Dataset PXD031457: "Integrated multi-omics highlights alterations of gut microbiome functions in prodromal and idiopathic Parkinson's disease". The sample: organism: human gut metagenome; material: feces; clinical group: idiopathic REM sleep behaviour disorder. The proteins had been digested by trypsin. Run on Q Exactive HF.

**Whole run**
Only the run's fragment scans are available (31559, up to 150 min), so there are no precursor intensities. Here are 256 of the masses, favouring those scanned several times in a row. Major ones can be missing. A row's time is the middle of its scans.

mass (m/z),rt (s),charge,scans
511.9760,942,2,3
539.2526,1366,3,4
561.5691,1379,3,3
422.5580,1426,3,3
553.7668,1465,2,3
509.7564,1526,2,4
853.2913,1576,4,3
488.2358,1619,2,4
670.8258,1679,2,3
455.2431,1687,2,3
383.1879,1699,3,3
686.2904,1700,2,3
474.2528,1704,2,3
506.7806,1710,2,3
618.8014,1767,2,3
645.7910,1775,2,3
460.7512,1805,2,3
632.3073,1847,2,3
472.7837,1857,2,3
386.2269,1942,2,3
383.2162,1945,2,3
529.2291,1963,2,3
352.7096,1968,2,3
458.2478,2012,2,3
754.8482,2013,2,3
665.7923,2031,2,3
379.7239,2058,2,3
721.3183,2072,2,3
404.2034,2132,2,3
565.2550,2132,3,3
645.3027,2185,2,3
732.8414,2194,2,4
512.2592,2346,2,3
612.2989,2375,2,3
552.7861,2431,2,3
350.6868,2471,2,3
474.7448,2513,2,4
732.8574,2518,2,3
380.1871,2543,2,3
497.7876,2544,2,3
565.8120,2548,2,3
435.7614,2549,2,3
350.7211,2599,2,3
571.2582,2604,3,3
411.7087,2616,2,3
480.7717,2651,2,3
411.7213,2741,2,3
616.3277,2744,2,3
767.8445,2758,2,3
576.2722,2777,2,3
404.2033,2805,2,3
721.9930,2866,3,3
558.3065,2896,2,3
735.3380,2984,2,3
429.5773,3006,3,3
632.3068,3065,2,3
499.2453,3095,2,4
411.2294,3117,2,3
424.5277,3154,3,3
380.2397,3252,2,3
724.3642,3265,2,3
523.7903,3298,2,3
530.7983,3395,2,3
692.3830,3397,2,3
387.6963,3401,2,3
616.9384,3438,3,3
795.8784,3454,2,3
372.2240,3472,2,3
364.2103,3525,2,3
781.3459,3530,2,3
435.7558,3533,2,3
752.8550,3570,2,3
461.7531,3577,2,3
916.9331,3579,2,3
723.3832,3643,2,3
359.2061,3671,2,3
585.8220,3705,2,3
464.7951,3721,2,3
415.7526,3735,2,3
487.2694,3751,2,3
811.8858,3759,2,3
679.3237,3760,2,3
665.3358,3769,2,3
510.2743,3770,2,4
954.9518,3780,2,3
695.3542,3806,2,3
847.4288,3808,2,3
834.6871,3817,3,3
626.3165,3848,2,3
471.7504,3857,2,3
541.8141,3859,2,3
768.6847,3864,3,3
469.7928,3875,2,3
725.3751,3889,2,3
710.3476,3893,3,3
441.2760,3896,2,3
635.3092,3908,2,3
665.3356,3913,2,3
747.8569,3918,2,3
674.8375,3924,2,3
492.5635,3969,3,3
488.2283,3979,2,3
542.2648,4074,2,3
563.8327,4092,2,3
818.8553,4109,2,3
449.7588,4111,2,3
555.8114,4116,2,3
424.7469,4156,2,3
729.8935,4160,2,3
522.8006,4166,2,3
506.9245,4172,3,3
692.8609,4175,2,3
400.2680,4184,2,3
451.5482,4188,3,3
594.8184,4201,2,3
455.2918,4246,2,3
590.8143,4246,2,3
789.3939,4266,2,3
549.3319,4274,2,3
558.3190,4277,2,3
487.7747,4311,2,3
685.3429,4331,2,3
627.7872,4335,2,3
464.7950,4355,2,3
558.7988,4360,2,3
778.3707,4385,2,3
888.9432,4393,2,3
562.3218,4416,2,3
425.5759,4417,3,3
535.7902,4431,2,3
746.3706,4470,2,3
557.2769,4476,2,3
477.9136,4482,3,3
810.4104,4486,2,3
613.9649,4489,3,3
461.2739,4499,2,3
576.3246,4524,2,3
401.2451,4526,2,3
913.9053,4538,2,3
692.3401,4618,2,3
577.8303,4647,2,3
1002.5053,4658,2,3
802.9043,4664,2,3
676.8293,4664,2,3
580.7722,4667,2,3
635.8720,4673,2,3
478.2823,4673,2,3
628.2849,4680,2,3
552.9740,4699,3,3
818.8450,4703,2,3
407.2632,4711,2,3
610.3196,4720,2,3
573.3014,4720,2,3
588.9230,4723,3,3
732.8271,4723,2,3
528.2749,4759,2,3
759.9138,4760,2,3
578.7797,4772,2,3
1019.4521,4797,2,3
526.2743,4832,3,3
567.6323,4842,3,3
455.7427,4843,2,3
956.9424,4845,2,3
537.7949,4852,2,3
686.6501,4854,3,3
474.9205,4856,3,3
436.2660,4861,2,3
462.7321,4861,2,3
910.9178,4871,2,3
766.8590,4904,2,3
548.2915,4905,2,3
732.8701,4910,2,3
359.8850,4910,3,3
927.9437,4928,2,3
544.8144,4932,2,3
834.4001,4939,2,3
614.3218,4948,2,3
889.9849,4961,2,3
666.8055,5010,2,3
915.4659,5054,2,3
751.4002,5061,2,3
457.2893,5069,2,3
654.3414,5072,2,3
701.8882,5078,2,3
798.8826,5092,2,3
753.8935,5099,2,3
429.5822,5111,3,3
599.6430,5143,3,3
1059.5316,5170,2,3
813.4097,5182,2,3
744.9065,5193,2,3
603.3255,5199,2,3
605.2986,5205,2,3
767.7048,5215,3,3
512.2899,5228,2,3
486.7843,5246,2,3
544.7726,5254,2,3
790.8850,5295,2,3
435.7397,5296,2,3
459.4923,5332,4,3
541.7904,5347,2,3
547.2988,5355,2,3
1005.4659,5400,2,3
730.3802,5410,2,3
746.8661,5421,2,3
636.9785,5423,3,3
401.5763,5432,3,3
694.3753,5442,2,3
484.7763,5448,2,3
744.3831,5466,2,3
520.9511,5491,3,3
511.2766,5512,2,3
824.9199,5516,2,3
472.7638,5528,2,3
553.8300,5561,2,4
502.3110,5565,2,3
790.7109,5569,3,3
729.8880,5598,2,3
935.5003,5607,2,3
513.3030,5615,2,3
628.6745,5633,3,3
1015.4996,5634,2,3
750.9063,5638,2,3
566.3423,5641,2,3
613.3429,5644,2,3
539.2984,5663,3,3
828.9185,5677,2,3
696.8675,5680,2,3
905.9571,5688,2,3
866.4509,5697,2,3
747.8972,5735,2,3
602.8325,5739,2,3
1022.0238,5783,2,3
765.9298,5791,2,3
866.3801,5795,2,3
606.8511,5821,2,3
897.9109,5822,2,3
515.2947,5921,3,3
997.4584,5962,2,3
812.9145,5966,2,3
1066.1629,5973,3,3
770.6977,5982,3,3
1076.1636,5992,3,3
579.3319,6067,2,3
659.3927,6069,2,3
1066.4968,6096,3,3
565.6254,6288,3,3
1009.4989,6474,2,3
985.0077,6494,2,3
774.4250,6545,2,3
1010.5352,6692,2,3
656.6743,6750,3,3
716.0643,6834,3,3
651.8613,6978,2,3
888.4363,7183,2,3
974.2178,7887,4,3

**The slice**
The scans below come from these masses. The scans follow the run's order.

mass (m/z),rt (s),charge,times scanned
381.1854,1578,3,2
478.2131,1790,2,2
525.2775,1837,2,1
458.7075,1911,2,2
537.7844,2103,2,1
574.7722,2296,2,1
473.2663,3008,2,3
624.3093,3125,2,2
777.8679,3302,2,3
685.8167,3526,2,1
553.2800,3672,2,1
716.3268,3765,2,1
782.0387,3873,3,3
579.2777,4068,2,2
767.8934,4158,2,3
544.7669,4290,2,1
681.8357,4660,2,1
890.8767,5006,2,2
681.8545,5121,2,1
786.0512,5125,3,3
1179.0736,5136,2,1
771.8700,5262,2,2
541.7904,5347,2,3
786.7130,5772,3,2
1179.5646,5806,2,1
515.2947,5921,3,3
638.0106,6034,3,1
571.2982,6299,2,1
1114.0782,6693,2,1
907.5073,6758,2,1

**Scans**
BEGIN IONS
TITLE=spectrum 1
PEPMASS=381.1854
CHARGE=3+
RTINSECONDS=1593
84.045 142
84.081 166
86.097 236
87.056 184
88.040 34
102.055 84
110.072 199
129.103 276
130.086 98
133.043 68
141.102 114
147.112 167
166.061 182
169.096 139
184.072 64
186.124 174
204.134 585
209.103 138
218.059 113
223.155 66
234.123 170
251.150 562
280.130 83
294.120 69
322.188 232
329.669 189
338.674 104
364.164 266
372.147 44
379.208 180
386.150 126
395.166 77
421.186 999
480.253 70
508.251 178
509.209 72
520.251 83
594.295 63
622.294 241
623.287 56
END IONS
Ranking:
1. IHAGENVGC[+57.0215]GK (confidence 99%)
Peak assignments:
147.112	y1 +K
204.134	y2 +G
364.164	y3 +C[+57.0215]
421.186	y4 +G
520.251	y5 +V
251.150	b2 +IH
322.188	b3 +A
379.208	b4 +G
508.251	b5 +E
622.294	b6 +N
129.103	y1-H2O
130.086	y1-NH3
186.124	y2-H2O
223.155	a2
480.253	a5
594.295	a6
209.103	int(HA)
218.059	int(GC[+57.0215])
395.166	int(HAGE)
84.045	immonium E-H2O
84.081	immonium K-NH3
86.097	immonium L/I
87.056	immonium N
102.055	immonium E
110.072	immonium H
133.043	immonium C(cam)

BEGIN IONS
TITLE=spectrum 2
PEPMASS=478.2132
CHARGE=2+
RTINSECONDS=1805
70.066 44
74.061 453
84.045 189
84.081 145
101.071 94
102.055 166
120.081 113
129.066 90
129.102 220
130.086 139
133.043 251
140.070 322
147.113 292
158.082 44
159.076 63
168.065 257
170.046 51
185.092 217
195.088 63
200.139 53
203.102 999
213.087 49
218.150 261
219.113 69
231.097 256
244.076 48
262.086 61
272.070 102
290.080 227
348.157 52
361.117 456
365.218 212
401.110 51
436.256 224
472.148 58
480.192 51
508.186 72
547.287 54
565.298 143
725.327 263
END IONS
Ranking:
1. TEC[+57.0215]EAFAK (confidence 99%)
Peak assignments:
147.113	y1 +K
218.150	y2 +A
365.218	y3 +F
436.256	y4 +A
565.298	y5 +E
725.327	y6 +C[+57.0215]
231.097	b2 +TE
129.102	y1-H2O
130.086	y1-NH3
200.139	y2-H2O
547.287	y5-H2O
213.087	b2-H2O
74.061	a1
203.102	a2
219.113	int(AF)
262.086	int(EC[+57.0215]-CO)
272.070	int(EC[+57.0215]-H2O)
290.080	int(EC[+57.0215])
348.157	int(EAF)
361.117	int(C[+57.0215]EA)
508.186	int(C[+57.0215]EAF)
84.045	immonium E-H2O
84.081	immonium K-NH3
102.055	immonium E
120.081	immonium F
133.043	immonium C(cam)

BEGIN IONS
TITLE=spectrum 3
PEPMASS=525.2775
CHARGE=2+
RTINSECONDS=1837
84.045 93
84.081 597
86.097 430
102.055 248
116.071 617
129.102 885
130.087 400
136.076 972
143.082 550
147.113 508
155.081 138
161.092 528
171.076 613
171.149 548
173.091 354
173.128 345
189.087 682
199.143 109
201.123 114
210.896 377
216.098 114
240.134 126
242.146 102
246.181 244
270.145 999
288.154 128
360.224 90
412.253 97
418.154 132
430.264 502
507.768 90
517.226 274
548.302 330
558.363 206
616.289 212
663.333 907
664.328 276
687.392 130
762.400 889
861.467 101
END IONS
Ranking:
1. STVVDSTNVK (confidence 99%)
Peak assignments:
147.113	y1 +K
246.181	y2 +V
360.224	y3 +N
548.302	y5 +ST
663.333	y6 +D
762.400	y7 +V
861.467	y8 +V
189.087	b2 +ST
288.154	b3 +V
129.102	y1-H2O
130.087	y1-NH3
171.076	b2-H2O
270.145	b3-H2O
161.092	a2
171.149	int(VV-CO)
173.128	int(TV-CO)
199.143	int(VV)
201.123	int(TV)
216.098	int(TN)
84.081	immonium K-NH3

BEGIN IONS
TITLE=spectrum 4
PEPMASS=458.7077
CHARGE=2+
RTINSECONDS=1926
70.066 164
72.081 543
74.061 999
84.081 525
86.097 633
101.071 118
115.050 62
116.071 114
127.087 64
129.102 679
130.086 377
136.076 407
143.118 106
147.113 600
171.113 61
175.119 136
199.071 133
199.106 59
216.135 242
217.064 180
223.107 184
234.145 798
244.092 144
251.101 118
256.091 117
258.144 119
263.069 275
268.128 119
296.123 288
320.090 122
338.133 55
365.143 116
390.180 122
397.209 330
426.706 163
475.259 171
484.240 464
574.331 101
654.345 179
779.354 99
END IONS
Ranking:
1. M[+15.9949]N[+0.9840]GLSYSK (confidence 99%)
Peak assignments:
147.113	y1 +K
234.145	y2 +S
397.209	y3 +Y
484.240	y4 +S
654.345	y6 +GL
263.069	b2 +M[+15.9949]N[+0.9840]
320.090	b3 +G
129.102	y1-H2O
130.086	y1-NH3
216.135	y2-H2O
199.071	b2-CH4SO
256.091	b3-CH4SO
426.706	p-CH4SO²⁺
143.118	int(GL-CO)
171.113	int(GL)
223.107	int(SY-CO)
251.101	int(SY)
258.144	int(GLS)
338.133	int(SYS)
84.081	immonium K-NH3
86.097	immonium L/I
136.076	immonium Y

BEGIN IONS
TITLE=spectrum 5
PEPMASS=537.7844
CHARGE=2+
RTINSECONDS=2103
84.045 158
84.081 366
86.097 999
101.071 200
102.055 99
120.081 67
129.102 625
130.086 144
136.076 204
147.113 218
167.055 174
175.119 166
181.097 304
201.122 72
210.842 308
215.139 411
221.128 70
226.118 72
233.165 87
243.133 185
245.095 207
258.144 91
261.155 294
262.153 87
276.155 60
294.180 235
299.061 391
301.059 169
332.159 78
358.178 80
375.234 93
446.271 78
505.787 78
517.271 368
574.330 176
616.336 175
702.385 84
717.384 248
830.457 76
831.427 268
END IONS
Ranking:
1. LEEQQAISR with an M+1 precursor (confidence 99%)
Peak assignments:
175.119	y1 +R
262.153	y2 +S
375.234	y3 +I
446.271	y4 +A
574.330	y5 +Q
702.385	y6 +Q
831.427	y7 +E
243.133	b2 +LE
215.139	a2
84.045	immonium E-H2O
86.097	immonium L/I
101.071	immonium Q
102.055	immonium E

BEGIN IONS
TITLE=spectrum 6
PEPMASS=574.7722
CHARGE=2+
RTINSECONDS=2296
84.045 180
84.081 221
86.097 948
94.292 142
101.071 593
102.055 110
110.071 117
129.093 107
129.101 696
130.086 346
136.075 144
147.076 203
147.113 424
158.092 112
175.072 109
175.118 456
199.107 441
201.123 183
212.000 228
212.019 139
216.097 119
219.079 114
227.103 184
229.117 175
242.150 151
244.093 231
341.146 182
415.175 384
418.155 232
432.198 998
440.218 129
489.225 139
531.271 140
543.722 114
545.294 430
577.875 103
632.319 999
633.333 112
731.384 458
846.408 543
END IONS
Ranking:
1. SSQDVTVPC[+57.0215]R (confidence 99%)
Peak assignments:
175.118	y1 +R
432.198	y3 +PC[+57.0215]
531.271	y4 +V
632.319	y5 +T
731.384	y6 +V
846.408	y7 +D
175.072	b2 +SS
418.155	b4 +QD
158.092	y1-NH3
415.175	y3-NH3
147.076	a2
84.045	immonium Q-NH3
101.071	immonium Q

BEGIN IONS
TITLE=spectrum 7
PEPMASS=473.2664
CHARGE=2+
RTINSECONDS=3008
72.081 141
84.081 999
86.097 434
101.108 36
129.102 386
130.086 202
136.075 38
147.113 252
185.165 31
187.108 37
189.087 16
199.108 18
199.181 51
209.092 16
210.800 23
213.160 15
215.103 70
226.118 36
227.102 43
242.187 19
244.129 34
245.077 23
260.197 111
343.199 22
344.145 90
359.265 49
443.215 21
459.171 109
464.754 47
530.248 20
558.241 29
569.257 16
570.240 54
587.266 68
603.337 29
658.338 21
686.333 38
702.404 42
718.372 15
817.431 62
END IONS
Ranking:
1. KDVEDVLK (confidence 99%)
Peak assignments:
147.113	y1 +K
260.197	y2 +L
359.265	y3 +V
603.337	y5 +ED
702.404	y6 +V
817.431	y7 +D
244.129	b2 +KD
343.199	b3 +V
587.266	b5 +ED
686.333	b6 +V
129.102	y1-H2O
130.086	y1-NH3
242.187	y2-H2O
226.118	b2-H2O
227.102	b2-NH3
569.257	b5-H2O
570.240	b5-NH3
101.108	a1
658.338	a6
464.754	p-NH3²⁺
185.165	int(VL-CO)
187.108	int(DV-CO)
213.160	int(VL)
215.103	int(DV)
245.077	int(ED)
344.145	int(DVE)
443.215	int(VEDV)
459.171	int(DVED)
72.081	immonium V
84.081	immonium K-NH3
86.097	immonium L/I

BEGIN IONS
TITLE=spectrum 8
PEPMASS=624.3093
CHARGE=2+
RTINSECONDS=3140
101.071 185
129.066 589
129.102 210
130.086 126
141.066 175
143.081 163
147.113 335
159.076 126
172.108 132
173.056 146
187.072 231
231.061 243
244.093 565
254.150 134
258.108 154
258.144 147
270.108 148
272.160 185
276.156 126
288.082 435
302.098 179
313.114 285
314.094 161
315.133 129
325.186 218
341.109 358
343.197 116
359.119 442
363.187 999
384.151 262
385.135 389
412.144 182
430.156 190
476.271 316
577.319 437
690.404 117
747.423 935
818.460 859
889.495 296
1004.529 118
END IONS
Ranking: no reliable match

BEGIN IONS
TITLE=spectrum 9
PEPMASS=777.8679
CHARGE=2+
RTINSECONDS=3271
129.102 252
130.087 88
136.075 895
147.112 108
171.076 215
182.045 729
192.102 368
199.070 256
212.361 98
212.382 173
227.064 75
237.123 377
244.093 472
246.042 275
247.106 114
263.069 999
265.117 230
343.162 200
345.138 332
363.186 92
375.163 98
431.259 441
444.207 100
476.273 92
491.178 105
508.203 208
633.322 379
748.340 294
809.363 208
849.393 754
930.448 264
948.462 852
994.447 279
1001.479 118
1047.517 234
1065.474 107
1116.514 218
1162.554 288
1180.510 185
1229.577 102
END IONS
Ranking:
1. YTQDVVTDSDGNLK (confidence 99%)
Peak assignments:
147.112	y1 +K
431.259	y4 +GNL
633.322	y6 +SD
748.340	y7 +D
849.393	y8 +T
948.462	y9 +V
1047.517	y10 +V
1162.554	y11 +D
265.117	b2 +YT
508.203	b4 +QD
129.102	y1-H2O
130.087	y1-NH3
930.448	y9-H2O
247.106	b2-H2O
375.163	b3-H2O
491.178	b4-NH3
237.123	a2
244.093	int(QD)
343.162	int(QDV)
345.138	int(TQD)
444.207	int(TQDV)
136.075	immonium Y

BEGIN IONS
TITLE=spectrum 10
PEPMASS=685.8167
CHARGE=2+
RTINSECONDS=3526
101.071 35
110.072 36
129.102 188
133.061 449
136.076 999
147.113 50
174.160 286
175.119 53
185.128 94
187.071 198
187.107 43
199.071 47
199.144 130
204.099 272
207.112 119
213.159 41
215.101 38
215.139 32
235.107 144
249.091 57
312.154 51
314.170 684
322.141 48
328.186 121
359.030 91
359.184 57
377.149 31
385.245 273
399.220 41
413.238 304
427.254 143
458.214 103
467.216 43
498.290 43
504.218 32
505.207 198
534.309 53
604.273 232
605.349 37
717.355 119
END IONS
Ranking:
1. TM[+15.9949]QQVLESAYAN (confidence 99%)
Peak assignments:
133.061	y1 +N
204.099	y2 +A
249.091	b2 +TM[+15.9949]
377.149	b3 +Q
505.207	b4 +Q
604.273	b5 +V
717.355	b6 +L
187.071	y2-NH3
207.112	int(AY-CO)
213.159	int(VL)
235.107	int(AY)
322.141	int(SAY)
101.071	immonium Q
136.076	immonium Y

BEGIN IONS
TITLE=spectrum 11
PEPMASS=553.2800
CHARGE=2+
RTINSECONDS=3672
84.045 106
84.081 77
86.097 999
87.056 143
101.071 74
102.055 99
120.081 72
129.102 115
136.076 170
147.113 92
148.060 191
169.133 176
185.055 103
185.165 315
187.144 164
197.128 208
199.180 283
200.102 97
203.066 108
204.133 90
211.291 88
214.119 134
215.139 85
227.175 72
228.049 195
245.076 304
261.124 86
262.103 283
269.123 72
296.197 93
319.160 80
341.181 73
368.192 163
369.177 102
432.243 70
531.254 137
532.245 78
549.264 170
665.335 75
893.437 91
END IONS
Ranking:
1. QASVYPVVNE (confidence 90%)
Peak assignments:
148.060	y1 +E
262.103	y2 +N
200.102	b2 +QA
549.264	b5 +SVY
245.076	y2-NH3
269.123	b3-H2O
368.192	b4-H2O
369.177	b4-NH3
531.254	b5-H2O
532.245	b5-NH3
101.071	a1
296.197	int(PVV)
84.045	immonium E-H2O
87.056	immonium N
102.055	immonium E
136.076	immonium Y

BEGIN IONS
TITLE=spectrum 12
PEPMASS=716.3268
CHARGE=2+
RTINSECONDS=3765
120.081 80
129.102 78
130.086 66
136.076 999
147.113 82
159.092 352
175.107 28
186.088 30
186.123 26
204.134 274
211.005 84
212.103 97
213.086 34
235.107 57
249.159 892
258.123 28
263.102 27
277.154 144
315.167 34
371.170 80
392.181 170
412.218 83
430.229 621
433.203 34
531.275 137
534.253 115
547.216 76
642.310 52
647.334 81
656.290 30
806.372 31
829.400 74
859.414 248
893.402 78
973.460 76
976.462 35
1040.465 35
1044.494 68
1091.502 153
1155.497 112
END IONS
Ranking:
1. YIDFSM[+15.9949]QTPEGK (confidence 99%)
Peak assignments:
147.113	y1 +K
204.134	y2 +G
430.229	y4 +PE
531.275	y5 +T
806.372	y7 +M[+15.9949]Q
893.402	y8 +S
1040.465	y9 +F
1155.497	y10 +D
277.154	b2 +YI
392.181	b3 +D
129.102	y1-H2O
130.086	y1-NH3
186.123	y2-H2O
315.167	y3-H2O
412.218	y4-H2O
642.310	y6-NH3
829.400	y8-CH4SO
1091.502	y10-CH4SO
249.159	a2
235.107	int(FS)
263.102	int(DF)
120.081	immonium F
136.076	immonium Y

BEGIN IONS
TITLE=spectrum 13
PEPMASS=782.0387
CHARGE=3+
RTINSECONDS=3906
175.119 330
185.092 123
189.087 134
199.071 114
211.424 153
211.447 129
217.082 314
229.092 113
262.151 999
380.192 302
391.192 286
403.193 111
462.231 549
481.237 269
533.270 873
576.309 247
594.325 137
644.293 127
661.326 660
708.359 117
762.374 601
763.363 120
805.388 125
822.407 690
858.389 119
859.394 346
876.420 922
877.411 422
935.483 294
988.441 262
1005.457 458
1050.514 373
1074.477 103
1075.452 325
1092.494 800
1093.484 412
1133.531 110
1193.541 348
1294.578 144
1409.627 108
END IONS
Ranking:
1. LEHTINNLDNVSENTTSAESR (confidence 99%)
Peak assignments:
175.119	y1 +R
262.151	y2 +S
391.192	y3 +E
462.231	y4 +A
1294.578	y12
1409.627	y13 +D
380.192	b3 +LEH
481.237	b4 +T
594.325	b5 +I
708.359	b6 +N
822.407	b7 +N
935.483	b8 +L
1050.514	b9 +D
576.309	b5-H2O
805.388	b7-NH3
403.193	b7-NH3²⁺

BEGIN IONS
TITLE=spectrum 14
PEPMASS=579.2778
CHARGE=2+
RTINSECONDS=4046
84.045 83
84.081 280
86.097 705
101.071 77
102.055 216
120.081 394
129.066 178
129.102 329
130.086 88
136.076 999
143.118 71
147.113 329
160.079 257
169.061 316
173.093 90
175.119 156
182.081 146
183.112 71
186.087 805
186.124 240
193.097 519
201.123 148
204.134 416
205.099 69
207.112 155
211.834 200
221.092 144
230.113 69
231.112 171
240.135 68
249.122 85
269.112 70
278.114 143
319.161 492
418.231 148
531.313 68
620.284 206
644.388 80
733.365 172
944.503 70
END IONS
Ranking:
1. GYGFITAEDGK (confidence 99%)
Peak assignments:
147.113	y1 +K
204.134	y2 +G
319.161	y3 +D
620.284	y6 +TAE
733.365	y7 +I
221.092	b2 +GY
278.114	b3 +G
129.102	y1-H2O
130.086	y1-NH3
186.124	y2-H2O
193.097	a2
173.093	int(TA)
84.045	immonium E-H2O
84.081	immonium K-NH3
86.097	immonium L/I
102.055	immonium E
120.081	immonium F
136.076	immonium Y

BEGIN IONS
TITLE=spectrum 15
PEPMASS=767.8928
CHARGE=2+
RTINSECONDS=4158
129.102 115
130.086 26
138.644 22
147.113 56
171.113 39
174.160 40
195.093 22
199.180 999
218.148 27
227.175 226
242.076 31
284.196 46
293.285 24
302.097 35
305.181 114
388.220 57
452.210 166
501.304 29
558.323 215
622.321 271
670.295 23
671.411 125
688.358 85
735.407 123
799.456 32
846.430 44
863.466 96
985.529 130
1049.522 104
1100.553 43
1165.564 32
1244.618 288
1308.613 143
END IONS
Ranking:
1. LIGSDGEQLGIM[+15.9949]SAK (confidence 99%)
Peak assignments:
147.113	y1 +K
218.148	y2 +A
305.181	y3 +S
452.210	y4 +M[+15.9949]
622.321	y6 +GI
735.407	y7 +L
863.466	y8 +Q
1049.522	y10 +GE
1308.613	y13 +GSD
227.175	b2 +LI
284.196	b3 +G
129.102	y1-H2O
130.086	y1-NH3
388.220	y4-CH4SO
501.304	y5-CH4SO
558.323	y6-CH4SO
671.411	y7-CH4SO
846.430	y8-NH3
985.529	y10-CH4SO
1100.553	y11-CH4SO
199.180	a2
171.113	int(IG)
302.097	int(DGE)

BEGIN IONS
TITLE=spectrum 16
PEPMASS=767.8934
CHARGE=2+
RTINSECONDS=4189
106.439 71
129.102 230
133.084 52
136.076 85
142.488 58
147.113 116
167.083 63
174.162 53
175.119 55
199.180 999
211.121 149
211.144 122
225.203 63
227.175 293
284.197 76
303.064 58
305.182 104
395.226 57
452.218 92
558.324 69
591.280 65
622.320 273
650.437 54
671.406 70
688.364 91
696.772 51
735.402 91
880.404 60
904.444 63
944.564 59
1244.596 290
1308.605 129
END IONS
The same precursor as scan 15. Shared peaks include scan 15's b2, b3, y1, y3, y4, y6, y7 and y13.
Ranking:
1. LIGSDGEQLGIM[+15.9949]SAK (confidence 99%)
Peak assignments:
147.113	y1 +K
305.182	y3 +SA
452.218	y4 +M[+15.9949]
622.320	y6 +GI
735.402	y7 +L
1308.605	y13
227.175	b2 +LI
284.197	b3 +G
129.102	y1-H2O
558.324	y6-CH4SO
671.406	y7-CH4SO
199.180	a2

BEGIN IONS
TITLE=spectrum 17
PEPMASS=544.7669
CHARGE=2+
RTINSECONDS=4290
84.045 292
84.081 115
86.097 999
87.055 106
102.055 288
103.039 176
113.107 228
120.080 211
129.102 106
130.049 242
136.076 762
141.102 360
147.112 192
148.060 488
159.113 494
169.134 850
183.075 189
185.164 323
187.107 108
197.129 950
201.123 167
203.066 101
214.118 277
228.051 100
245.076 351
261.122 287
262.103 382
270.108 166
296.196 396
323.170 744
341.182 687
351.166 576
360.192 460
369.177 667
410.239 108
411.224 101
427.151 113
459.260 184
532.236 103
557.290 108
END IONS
Relative to scan 11, the neutral mass is about 17.03 Da lighter. Shared peaks include that scan's y1 and y2. Moved by the same mass: that scan's b2 to 183.075, b5 to 532.236.
Ranking:
1. [-17.0265]-QASVYPVVNE (confidence 99%)
Peak assignments:
148.060	y1 +E
262.103	y2 +N
557.290	y5 +PVV
183.075	b2 +[-17.0265]-QA
270.108	b3 +S
369.177	b4 +V
532.236	b5 +Y
130.049	y1-H2O
245.076	y2-NH3
351.166	b4-H2O
84.045	a1
341.182	a4
296.196	int(PVV)
360.192	int(VYP)
410.239	int(PVVN)
459.260	int(VYPV)
87.055	immonium N
102.055	immonium E
136.076	immonium Y

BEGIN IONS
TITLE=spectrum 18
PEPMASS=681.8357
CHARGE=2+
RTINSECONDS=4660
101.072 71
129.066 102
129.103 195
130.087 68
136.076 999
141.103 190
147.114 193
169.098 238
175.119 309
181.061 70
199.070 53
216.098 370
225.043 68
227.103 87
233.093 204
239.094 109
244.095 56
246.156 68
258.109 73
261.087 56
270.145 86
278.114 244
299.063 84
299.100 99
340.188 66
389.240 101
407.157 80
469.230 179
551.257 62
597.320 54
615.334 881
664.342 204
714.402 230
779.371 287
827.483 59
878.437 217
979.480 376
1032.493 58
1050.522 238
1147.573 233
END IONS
Ranking:
1. TNPATVDLNFDR (confidence 99%)
Peak assignments:
175.119	y1 +R
551.257	y4 +NFD
664.342	y5 +L
779.371	y6 +D
878.437	y7 +V
979.480	y8 +T
1050.522	y9 +A
1147.573	y10 +P
216.098	b2 +TN
199.070	b2-NH3
270.145	int(PAT)
597.320	int(PATVDL)

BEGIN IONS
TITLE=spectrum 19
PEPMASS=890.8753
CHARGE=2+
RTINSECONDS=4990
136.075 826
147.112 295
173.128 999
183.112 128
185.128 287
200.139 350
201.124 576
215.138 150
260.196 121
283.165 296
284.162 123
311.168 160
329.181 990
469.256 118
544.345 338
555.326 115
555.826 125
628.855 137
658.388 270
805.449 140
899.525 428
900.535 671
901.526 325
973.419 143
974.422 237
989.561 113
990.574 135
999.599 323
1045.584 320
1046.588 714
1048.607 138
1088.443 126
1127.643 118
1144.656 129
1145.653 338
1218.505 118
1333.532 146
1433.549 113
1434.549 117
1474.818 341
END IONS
Ranking:
1. IAYTDEDTNEC[+57.0215]FFR (confidence 75%)
Peak assignments:
469.256	y3 +FFR
973.419	y7
1088.443	y8 +D
1433.549	y11 +TDE
185.128	b2 +IA
136.075	immonium Y
1434.549	y11 M+1

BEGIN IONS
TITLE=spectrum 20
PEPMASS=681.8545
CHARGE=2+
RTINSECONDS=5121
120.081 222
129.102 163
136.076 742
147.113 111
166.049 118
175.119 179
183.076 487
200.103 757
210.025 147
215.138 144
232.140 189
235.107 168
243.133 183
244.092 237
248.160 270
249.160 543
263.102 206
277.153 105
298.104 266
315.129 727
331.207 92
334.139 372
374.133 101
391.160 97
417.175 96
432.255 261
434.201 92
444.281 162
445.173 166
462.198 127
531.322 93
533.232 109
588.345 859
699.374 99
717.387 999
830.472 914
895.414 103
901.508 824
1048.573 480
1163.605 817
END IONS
Ranking:
1. AQDFAIEGVTVGR (confidence 99%)
Peak assignments:
175.119	y1 +R
232.140	y2 +G
331.207	y3 +V
432.255	y4 +T
531.322	y5 +V
588.345	y6 +G
717.387	y7 +E
830.472	y8 +I
901.508	y9 +A
1048.573	y10 +F
1163.605	y11 +D
200.103	b2 +AQ
315.129	b3 +D
462.198	b4 +F
533.232	b5 +A
699.374	y7-H2O
183.076	b2-NH3
298.104	b3-NH3
445.173	b4-NH3
434.201	a4
215.138	int(IE-CO)
235.107	int(DF-CO)
243.133	int(IE)
244.092	int(QD)
263.102	int(DF)
334.139	int(DFA)
391.160	int(QDF)
120.081	immonium F

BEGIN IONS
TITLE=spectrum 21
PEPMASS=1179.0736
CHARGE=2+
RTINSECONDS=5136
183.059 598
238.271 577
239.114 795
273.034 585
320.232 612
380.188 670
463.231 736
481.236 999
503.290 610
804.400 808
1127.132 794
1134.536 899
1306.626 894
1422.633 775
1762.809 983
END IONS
Ranking:
1. LEHTINNLDNVVENTTSAESR with an M+1 precursor (confidence 60%)
Peak assignments:
1306.626	y12
1762.809	y16
380.188	b3 +LEH
481.236	b4 +T
463.231	b4-H2O
804.400	b7-H2O
239.114	int(HT)

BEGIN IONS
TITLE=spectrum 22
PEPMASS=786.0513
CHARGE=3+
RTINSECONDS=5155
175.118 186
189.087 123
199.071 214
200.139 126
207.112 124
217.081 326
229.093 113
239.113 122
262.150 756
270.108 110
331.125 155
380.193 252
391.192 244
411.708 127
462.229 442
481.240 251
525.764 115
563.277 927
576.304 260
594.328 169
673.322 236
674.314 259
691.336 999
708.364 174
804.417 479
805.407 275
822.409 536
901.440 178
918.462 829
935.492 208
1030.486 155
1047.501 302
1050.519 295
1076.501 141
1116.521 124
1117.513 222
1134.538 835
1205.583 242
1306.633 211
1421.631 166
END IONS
Ranking:
1. LEHTINNLDNVVENTTSAESR (confidence 98%)
Peak assignments:
175.118	y1 +R
262.150	y2 +S
391.192	y3 +E
462.229	y4 +A
380.193	b3 +LEH
481.240	b4 +T
594.328	b5 +I
708.364	b6 +N
822.409	b7 +N
411.708	b7²⁺
935.492	b8 +L
1050.519	b9 +D
525.764	b9²⁺
691.336	b6-NH3
918.462	b8-NH3
189.087	int(TS)
199.071	int(ES-H2O)
217.081	int(ES)
229.093	int(NN)
239.113	int(HT)

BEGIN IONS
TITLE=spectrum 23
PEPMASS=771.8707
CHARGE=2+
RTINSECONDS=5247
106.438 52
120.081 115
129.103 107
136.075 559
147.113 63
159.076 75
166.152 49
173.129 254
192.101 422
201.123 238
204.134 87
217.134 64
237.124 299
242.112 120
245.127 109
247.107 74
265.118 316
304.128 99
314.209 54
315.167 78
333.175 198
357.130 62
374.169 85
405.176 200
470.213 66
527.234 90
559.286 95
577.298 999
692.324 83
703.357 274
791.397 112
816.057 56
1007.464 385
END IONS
Ranking:
1. YTGTISEVDPFEGK (confidence 99%)
Peak assignments:
147.113	y1 +K
204.134	y2 +G
333.175	y3 +E
577.298	y5 +PF
692.324	y6 +D
791.397	y7 +V
1007.464	y9 +SE
265.118	b2 +YT
129.103	y1-H2O
315.167	y3-H2O
559.286	y5-H2O
247.107	b2-H2O
304.128	b3-H2O
405.176	b4-H2O
237.124	a2
159.076	int(TG)
173.129	int(IS-CO)
201.123	int(IS)
217.134	int(PF-CO)
245.127	int(PF)
374.169	int(PFE)
120.081	immonium F
136.075	immonium Y

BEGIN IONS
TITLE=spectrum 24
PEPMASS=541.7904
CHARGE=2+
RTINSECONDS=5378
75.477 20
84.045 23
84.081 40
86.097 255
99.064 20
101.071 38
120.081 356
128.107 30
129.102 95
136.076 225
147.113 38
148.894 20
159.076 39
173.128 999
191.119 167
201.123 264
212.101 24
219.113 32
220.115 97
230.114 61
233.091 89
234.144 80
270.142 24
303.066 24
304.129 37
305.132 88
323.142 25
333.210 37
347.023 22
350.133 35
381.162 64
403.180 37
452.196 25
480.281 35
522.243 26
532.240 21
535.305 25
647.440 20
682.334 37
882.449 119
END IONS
Ranking:
1. TVSLSDFVSK (confidence 99%)
Peak assignments:
147.113	y1 +K
234.144	y2 +S
333.210	y3 +V
480.281	y4 +F
682.334	y6 +SD
882.449	y8 +SL
201.123	b2 +TV
129.102	y1-H2O
270.142	b3-H2O
173.128	a2
350.133	int(SDF)
403.180	int(SLSD)
84.081	immonium K-NH3
86.097	immonium L/I
120.081	immonium F

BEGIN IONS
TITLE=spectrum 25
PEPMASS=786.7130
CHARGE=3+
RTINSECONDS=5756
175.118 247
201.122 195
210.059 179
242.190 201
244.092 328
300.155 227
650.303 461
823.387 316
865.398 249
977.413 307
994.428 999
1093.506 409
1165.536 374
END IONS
Ranking:
1. LEHTIDNLDNVVENTTSAESR with an M+1 precursor (confidence 90%)
Peak assignments:
175.118	y1 +R
650.303	y6
865.398	y8 +NT
994.428	y9 +E
1093.506	y10 +V
823.387	b7
1165.536	b10 +LDN
977.413	y9-NH3
244.092	int(EN)

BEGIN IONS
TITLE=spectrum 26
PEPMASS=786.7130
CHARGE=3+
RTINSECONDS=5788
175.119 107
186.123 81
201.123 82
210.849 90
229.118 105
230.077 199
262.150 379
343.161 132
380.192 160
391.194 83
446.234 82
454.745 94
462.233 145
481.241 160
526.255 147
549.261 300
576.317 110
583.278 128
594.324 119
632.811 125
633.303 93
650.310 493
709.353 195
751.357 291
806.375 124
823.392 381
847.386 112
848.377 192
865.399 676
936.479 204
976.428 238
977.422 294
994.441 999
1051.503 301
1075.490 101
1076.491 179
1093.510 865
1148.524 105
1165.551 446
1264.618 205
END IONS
Ranking:
1. LEHTIDNLDNVVENTTSAESR with an M+1 precursor (confidence 99%)
Peak assignments:
175.119	y1 +R
262.150	y2 +S
391.194	y3 +E
462.233	y4 +A
549.261	y5 +S
650.310	y6 +T
751.357	y7 +T
865.399	y8 +N
994.441	y9 +E
1093.510	y10 +V
380.192	b3 +LEH
481.241	b4 +T
594.324	b5 +I
709.353	b6 +D
823.392	b7 +N
936.479	b8 +L
1051.503	b9 +D
526.255	b9²⁺
1165.551	b10 +N
583.278	b10²⁺
1264.618	b11 +V
632.811	b11²⁺
847.386	y8-H2O
848.377	y8-NH3
976.428	y9-H2O
977.422	y9-NH3
1075.490	y10-H2O
1076.491	y10-NH3
576.317	b5-H2O
806.375	b7-NH3
1148.524	b10-NH3
201.123	int(ID-CO)
229.118	int(ID)
230.077	int(DN)
343.161	int(IDN)

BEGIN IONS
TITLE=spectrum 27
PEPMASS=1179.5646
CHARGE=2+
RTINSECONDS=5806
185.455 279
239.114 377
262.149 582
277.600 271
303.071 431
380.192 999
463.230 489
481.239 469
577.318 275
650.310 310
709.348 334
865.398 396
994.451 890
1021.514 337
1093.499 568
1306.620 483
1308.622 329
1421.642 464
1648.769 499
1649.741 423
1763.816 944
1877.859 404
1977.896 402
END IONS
Ranking:
1. LEHTIDNLDNVVENTTSAESR with an M+1 precursor (confidence 99%)
Peak assignments:
262.149	y2 +SR
650.310	y6
865.398	y8 +NT
994.451	y9 +E
1093.499	y10 +V
1306.620	y12 +NV
1421.642	y13 +D
1648.769	y15 +NL
1763.816	y16 +D
380.192	b3 +LEH
481.239	b4 +T
709.348	b6 +ID
463.230	b4-H2O
1877.859	b17-H2O
239.114	int(HT)

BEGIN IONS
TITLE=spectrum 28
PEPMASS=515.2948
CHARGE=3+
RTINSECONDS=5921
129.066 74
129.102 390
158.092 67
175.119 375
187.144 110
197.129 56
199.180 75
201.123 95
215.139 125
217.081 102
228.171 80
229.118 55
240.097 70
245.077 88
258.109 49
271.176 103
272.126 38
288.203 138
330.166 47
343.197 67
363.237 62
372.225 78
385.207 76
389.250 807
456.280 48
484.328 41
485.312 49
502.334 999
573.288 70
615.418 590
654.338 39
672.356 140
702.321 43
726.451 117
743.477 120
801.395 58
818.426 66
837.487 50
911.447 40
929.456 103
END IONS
Ranking:
1. VKDLTDEQLITLR (confidence 95%)
Peak assignments:
175.119	y1 +R
288.203	y2 +L
389.250	y3 +T
502.334	y4 +I
615.418	y5 +L
743.477	y6 +Q
228.171	b2 +VK
343.197	b3 +D
456.280	b4 +L
672.356	b6 +TD
801.395	b7 +E
929.456	b8 +Q
158.092	y1-NH3
271.176	y2-NH3
372.225	y3-NH3
484.328	y4-H2O
485.312	y4-NH3
726.451	y6-NH3
363.237	y6-H2O²⁺
911.447	b8-H2O
187.144	int(LT-CO)
197.129	int(LT-H2O)
201.123	int(DL-CO)
215.139	int(LT)
217.081	int(TD)
229.118	int(DL)
240.097	int(EQ-H2O)
245.077	int(DE)
258.109	int(EQ)
330.166	int(DLT)

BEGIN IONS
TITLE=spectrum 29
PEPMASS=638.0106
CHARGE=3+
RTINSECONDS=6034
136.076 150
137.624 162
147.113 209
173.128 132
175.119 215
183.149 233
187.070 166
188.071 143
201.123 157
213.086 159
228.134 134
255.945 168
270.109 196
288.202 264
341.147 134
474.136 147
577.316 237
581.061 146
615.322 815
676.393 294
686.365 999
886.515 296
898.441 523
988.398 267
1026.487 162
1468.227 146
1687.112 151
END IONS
Ranking:
1. FRVPDAPDQPIVTEVTK (confidence 90%)
Peak assignments:
147.113	y1 +K
577.316	y5
676.393	y6 +V
886.515	y8 +PI
615.322	b5
686.365	b6 +A
898.441	b8 +PD
1026.487	b9 +Q
173.128	int(VT-CO)
187.070	int(DA)
201.123	int(VT)
213.086	int(PD)
341.147	int(PDQ)

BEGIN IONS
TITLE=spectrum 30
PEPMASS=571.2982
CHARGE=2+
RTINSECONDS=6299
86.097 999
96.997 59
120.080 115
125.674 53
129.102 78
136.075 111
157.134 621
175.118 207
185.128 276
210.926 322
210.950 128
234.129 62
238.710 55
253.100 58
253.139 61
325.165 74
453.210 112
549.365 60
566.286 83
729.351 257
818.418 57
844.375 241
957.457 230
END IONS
Ranking:
1. ALLDYLYDR (confidence 99%)
Peak assignments:
175.118	y1 +R
453.210	y3 +YD
566.286	y4 +L
729.351	y5 +Y
844.375	y6 +D
957.457	y7 +L
185.128	b2 +AL
157.134	a2
86.097	immonium L/I
136.075	immonium Y

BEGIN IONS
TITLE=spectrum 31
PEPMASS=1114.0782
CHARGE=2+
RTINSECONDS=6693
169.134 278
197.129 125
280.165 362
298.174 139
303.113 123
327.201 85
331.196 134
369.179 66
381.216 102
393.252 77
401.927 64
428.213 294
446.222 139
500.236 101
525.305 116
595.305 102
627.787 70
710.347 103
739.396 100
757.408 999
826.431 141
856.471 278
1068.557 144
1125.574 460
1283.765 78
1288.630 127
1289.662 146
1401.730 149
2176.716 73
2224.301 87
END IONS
Ranking:
1. SDPVTLNVLYGPDVPTIS[+27.9949]PSK (confidence 40%)
Peak assignments:
331.196	y3 +PSK
446.222	y4 +S[+27.9949]
757.408	y7 +PTI
856.471	y8 +V
1068.557	y10 +PD
1125.574	y11 +G
1288.630	y12 +Y
1401.730	y13 +L
500.236	b5
826.431	b8 +LNV
428.213	y4-H2O
739.396	y7-H2O
595.305	b6-H2O
710.347	b7-NH3
169.134	int(PV-CO)
197.129	int(PV)
280.165	int(PVT-H2O)
298.174	int(PVT)
327.201	int(LNV)
525.305	int(PVTLN)

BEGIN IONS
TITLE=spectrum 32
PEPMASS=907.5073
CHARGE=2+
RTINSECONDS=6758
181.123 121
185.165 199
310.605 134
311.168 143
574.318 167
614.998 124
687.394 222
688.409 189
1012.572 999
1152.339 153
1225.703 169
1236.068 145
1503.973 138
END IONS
Ranking:
1. LVQTFGGVPLDLGAGELK (confidence 60%)
Peak assignments:
574.318	y6
687.394	y7 +L
1225.703	y13
1012.572	b10
185.165	a2

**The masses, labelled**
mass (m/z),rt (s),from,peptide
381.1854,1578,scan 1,IHAGENVGC[+57.0215]GK
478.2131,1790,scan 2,TEC[+57.0215]EAFAK
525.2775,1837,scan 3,STVVDSTNVK
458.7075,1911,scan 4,M[+15.9949]N[+0.9840]GLSYSK
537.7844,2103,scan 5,LEEQQAISR with an M+1 precursor
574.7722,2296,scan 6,SSQDVTVPC[+57.0215]R
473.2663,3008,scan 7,KDVEDVLK
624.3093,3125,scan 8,unlabelled
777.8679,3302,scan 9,YTQDVVTDSDGNLK
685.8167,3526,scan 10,TM[+15.9949]QQVLESAYAN
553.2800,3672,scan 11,QASVYPVVNE
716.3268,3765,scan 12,YIDFSM[+15.9949]QTPEGK
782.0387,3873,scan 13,LEHTINNLDNVSENTTSAESR
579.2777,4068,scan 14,GYGFITAEDGK
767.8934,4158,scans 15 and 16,LIGSDGEQLGIM[+15.9949]SAK
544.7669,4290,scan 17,[-17.0265]-QASVYPVVNE
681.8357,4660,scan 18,TNPATVDLNFDR
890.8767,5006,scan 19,IAYTDEDTNEC[+57.0215]FFR (uncertain)
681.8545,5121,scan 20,AQDFAIEGVTVGR
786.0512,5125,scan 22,LEHTINNLDNVVENTTSAESR
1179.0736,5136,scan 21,LEHTINNLDNVVENTTSAESR with an M+1 precursor (uncertain)
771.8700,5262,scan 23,YTGTISEVDPFEGK
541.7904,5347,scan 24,TVSLSDFVSK
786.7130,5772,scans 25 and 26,LEHTIDNLDNVVENTTSAESR with an M+1 precursor
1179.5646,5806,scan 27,LEHTIDNLDNVVENTTSAESR with an M+1 precursor
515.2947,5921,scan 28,VKDLTDEQLITLR
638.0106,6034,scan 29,FRVPDAPDQPIVTEVTK
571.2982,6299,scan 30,ALLDYLYDR
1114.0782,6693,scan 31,SDPVTLNVLYGPDVPTIS[+27.9949]PSK (only a guess)
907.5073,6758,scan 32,LVQTFGGVPLDLGAGELK (uncertain)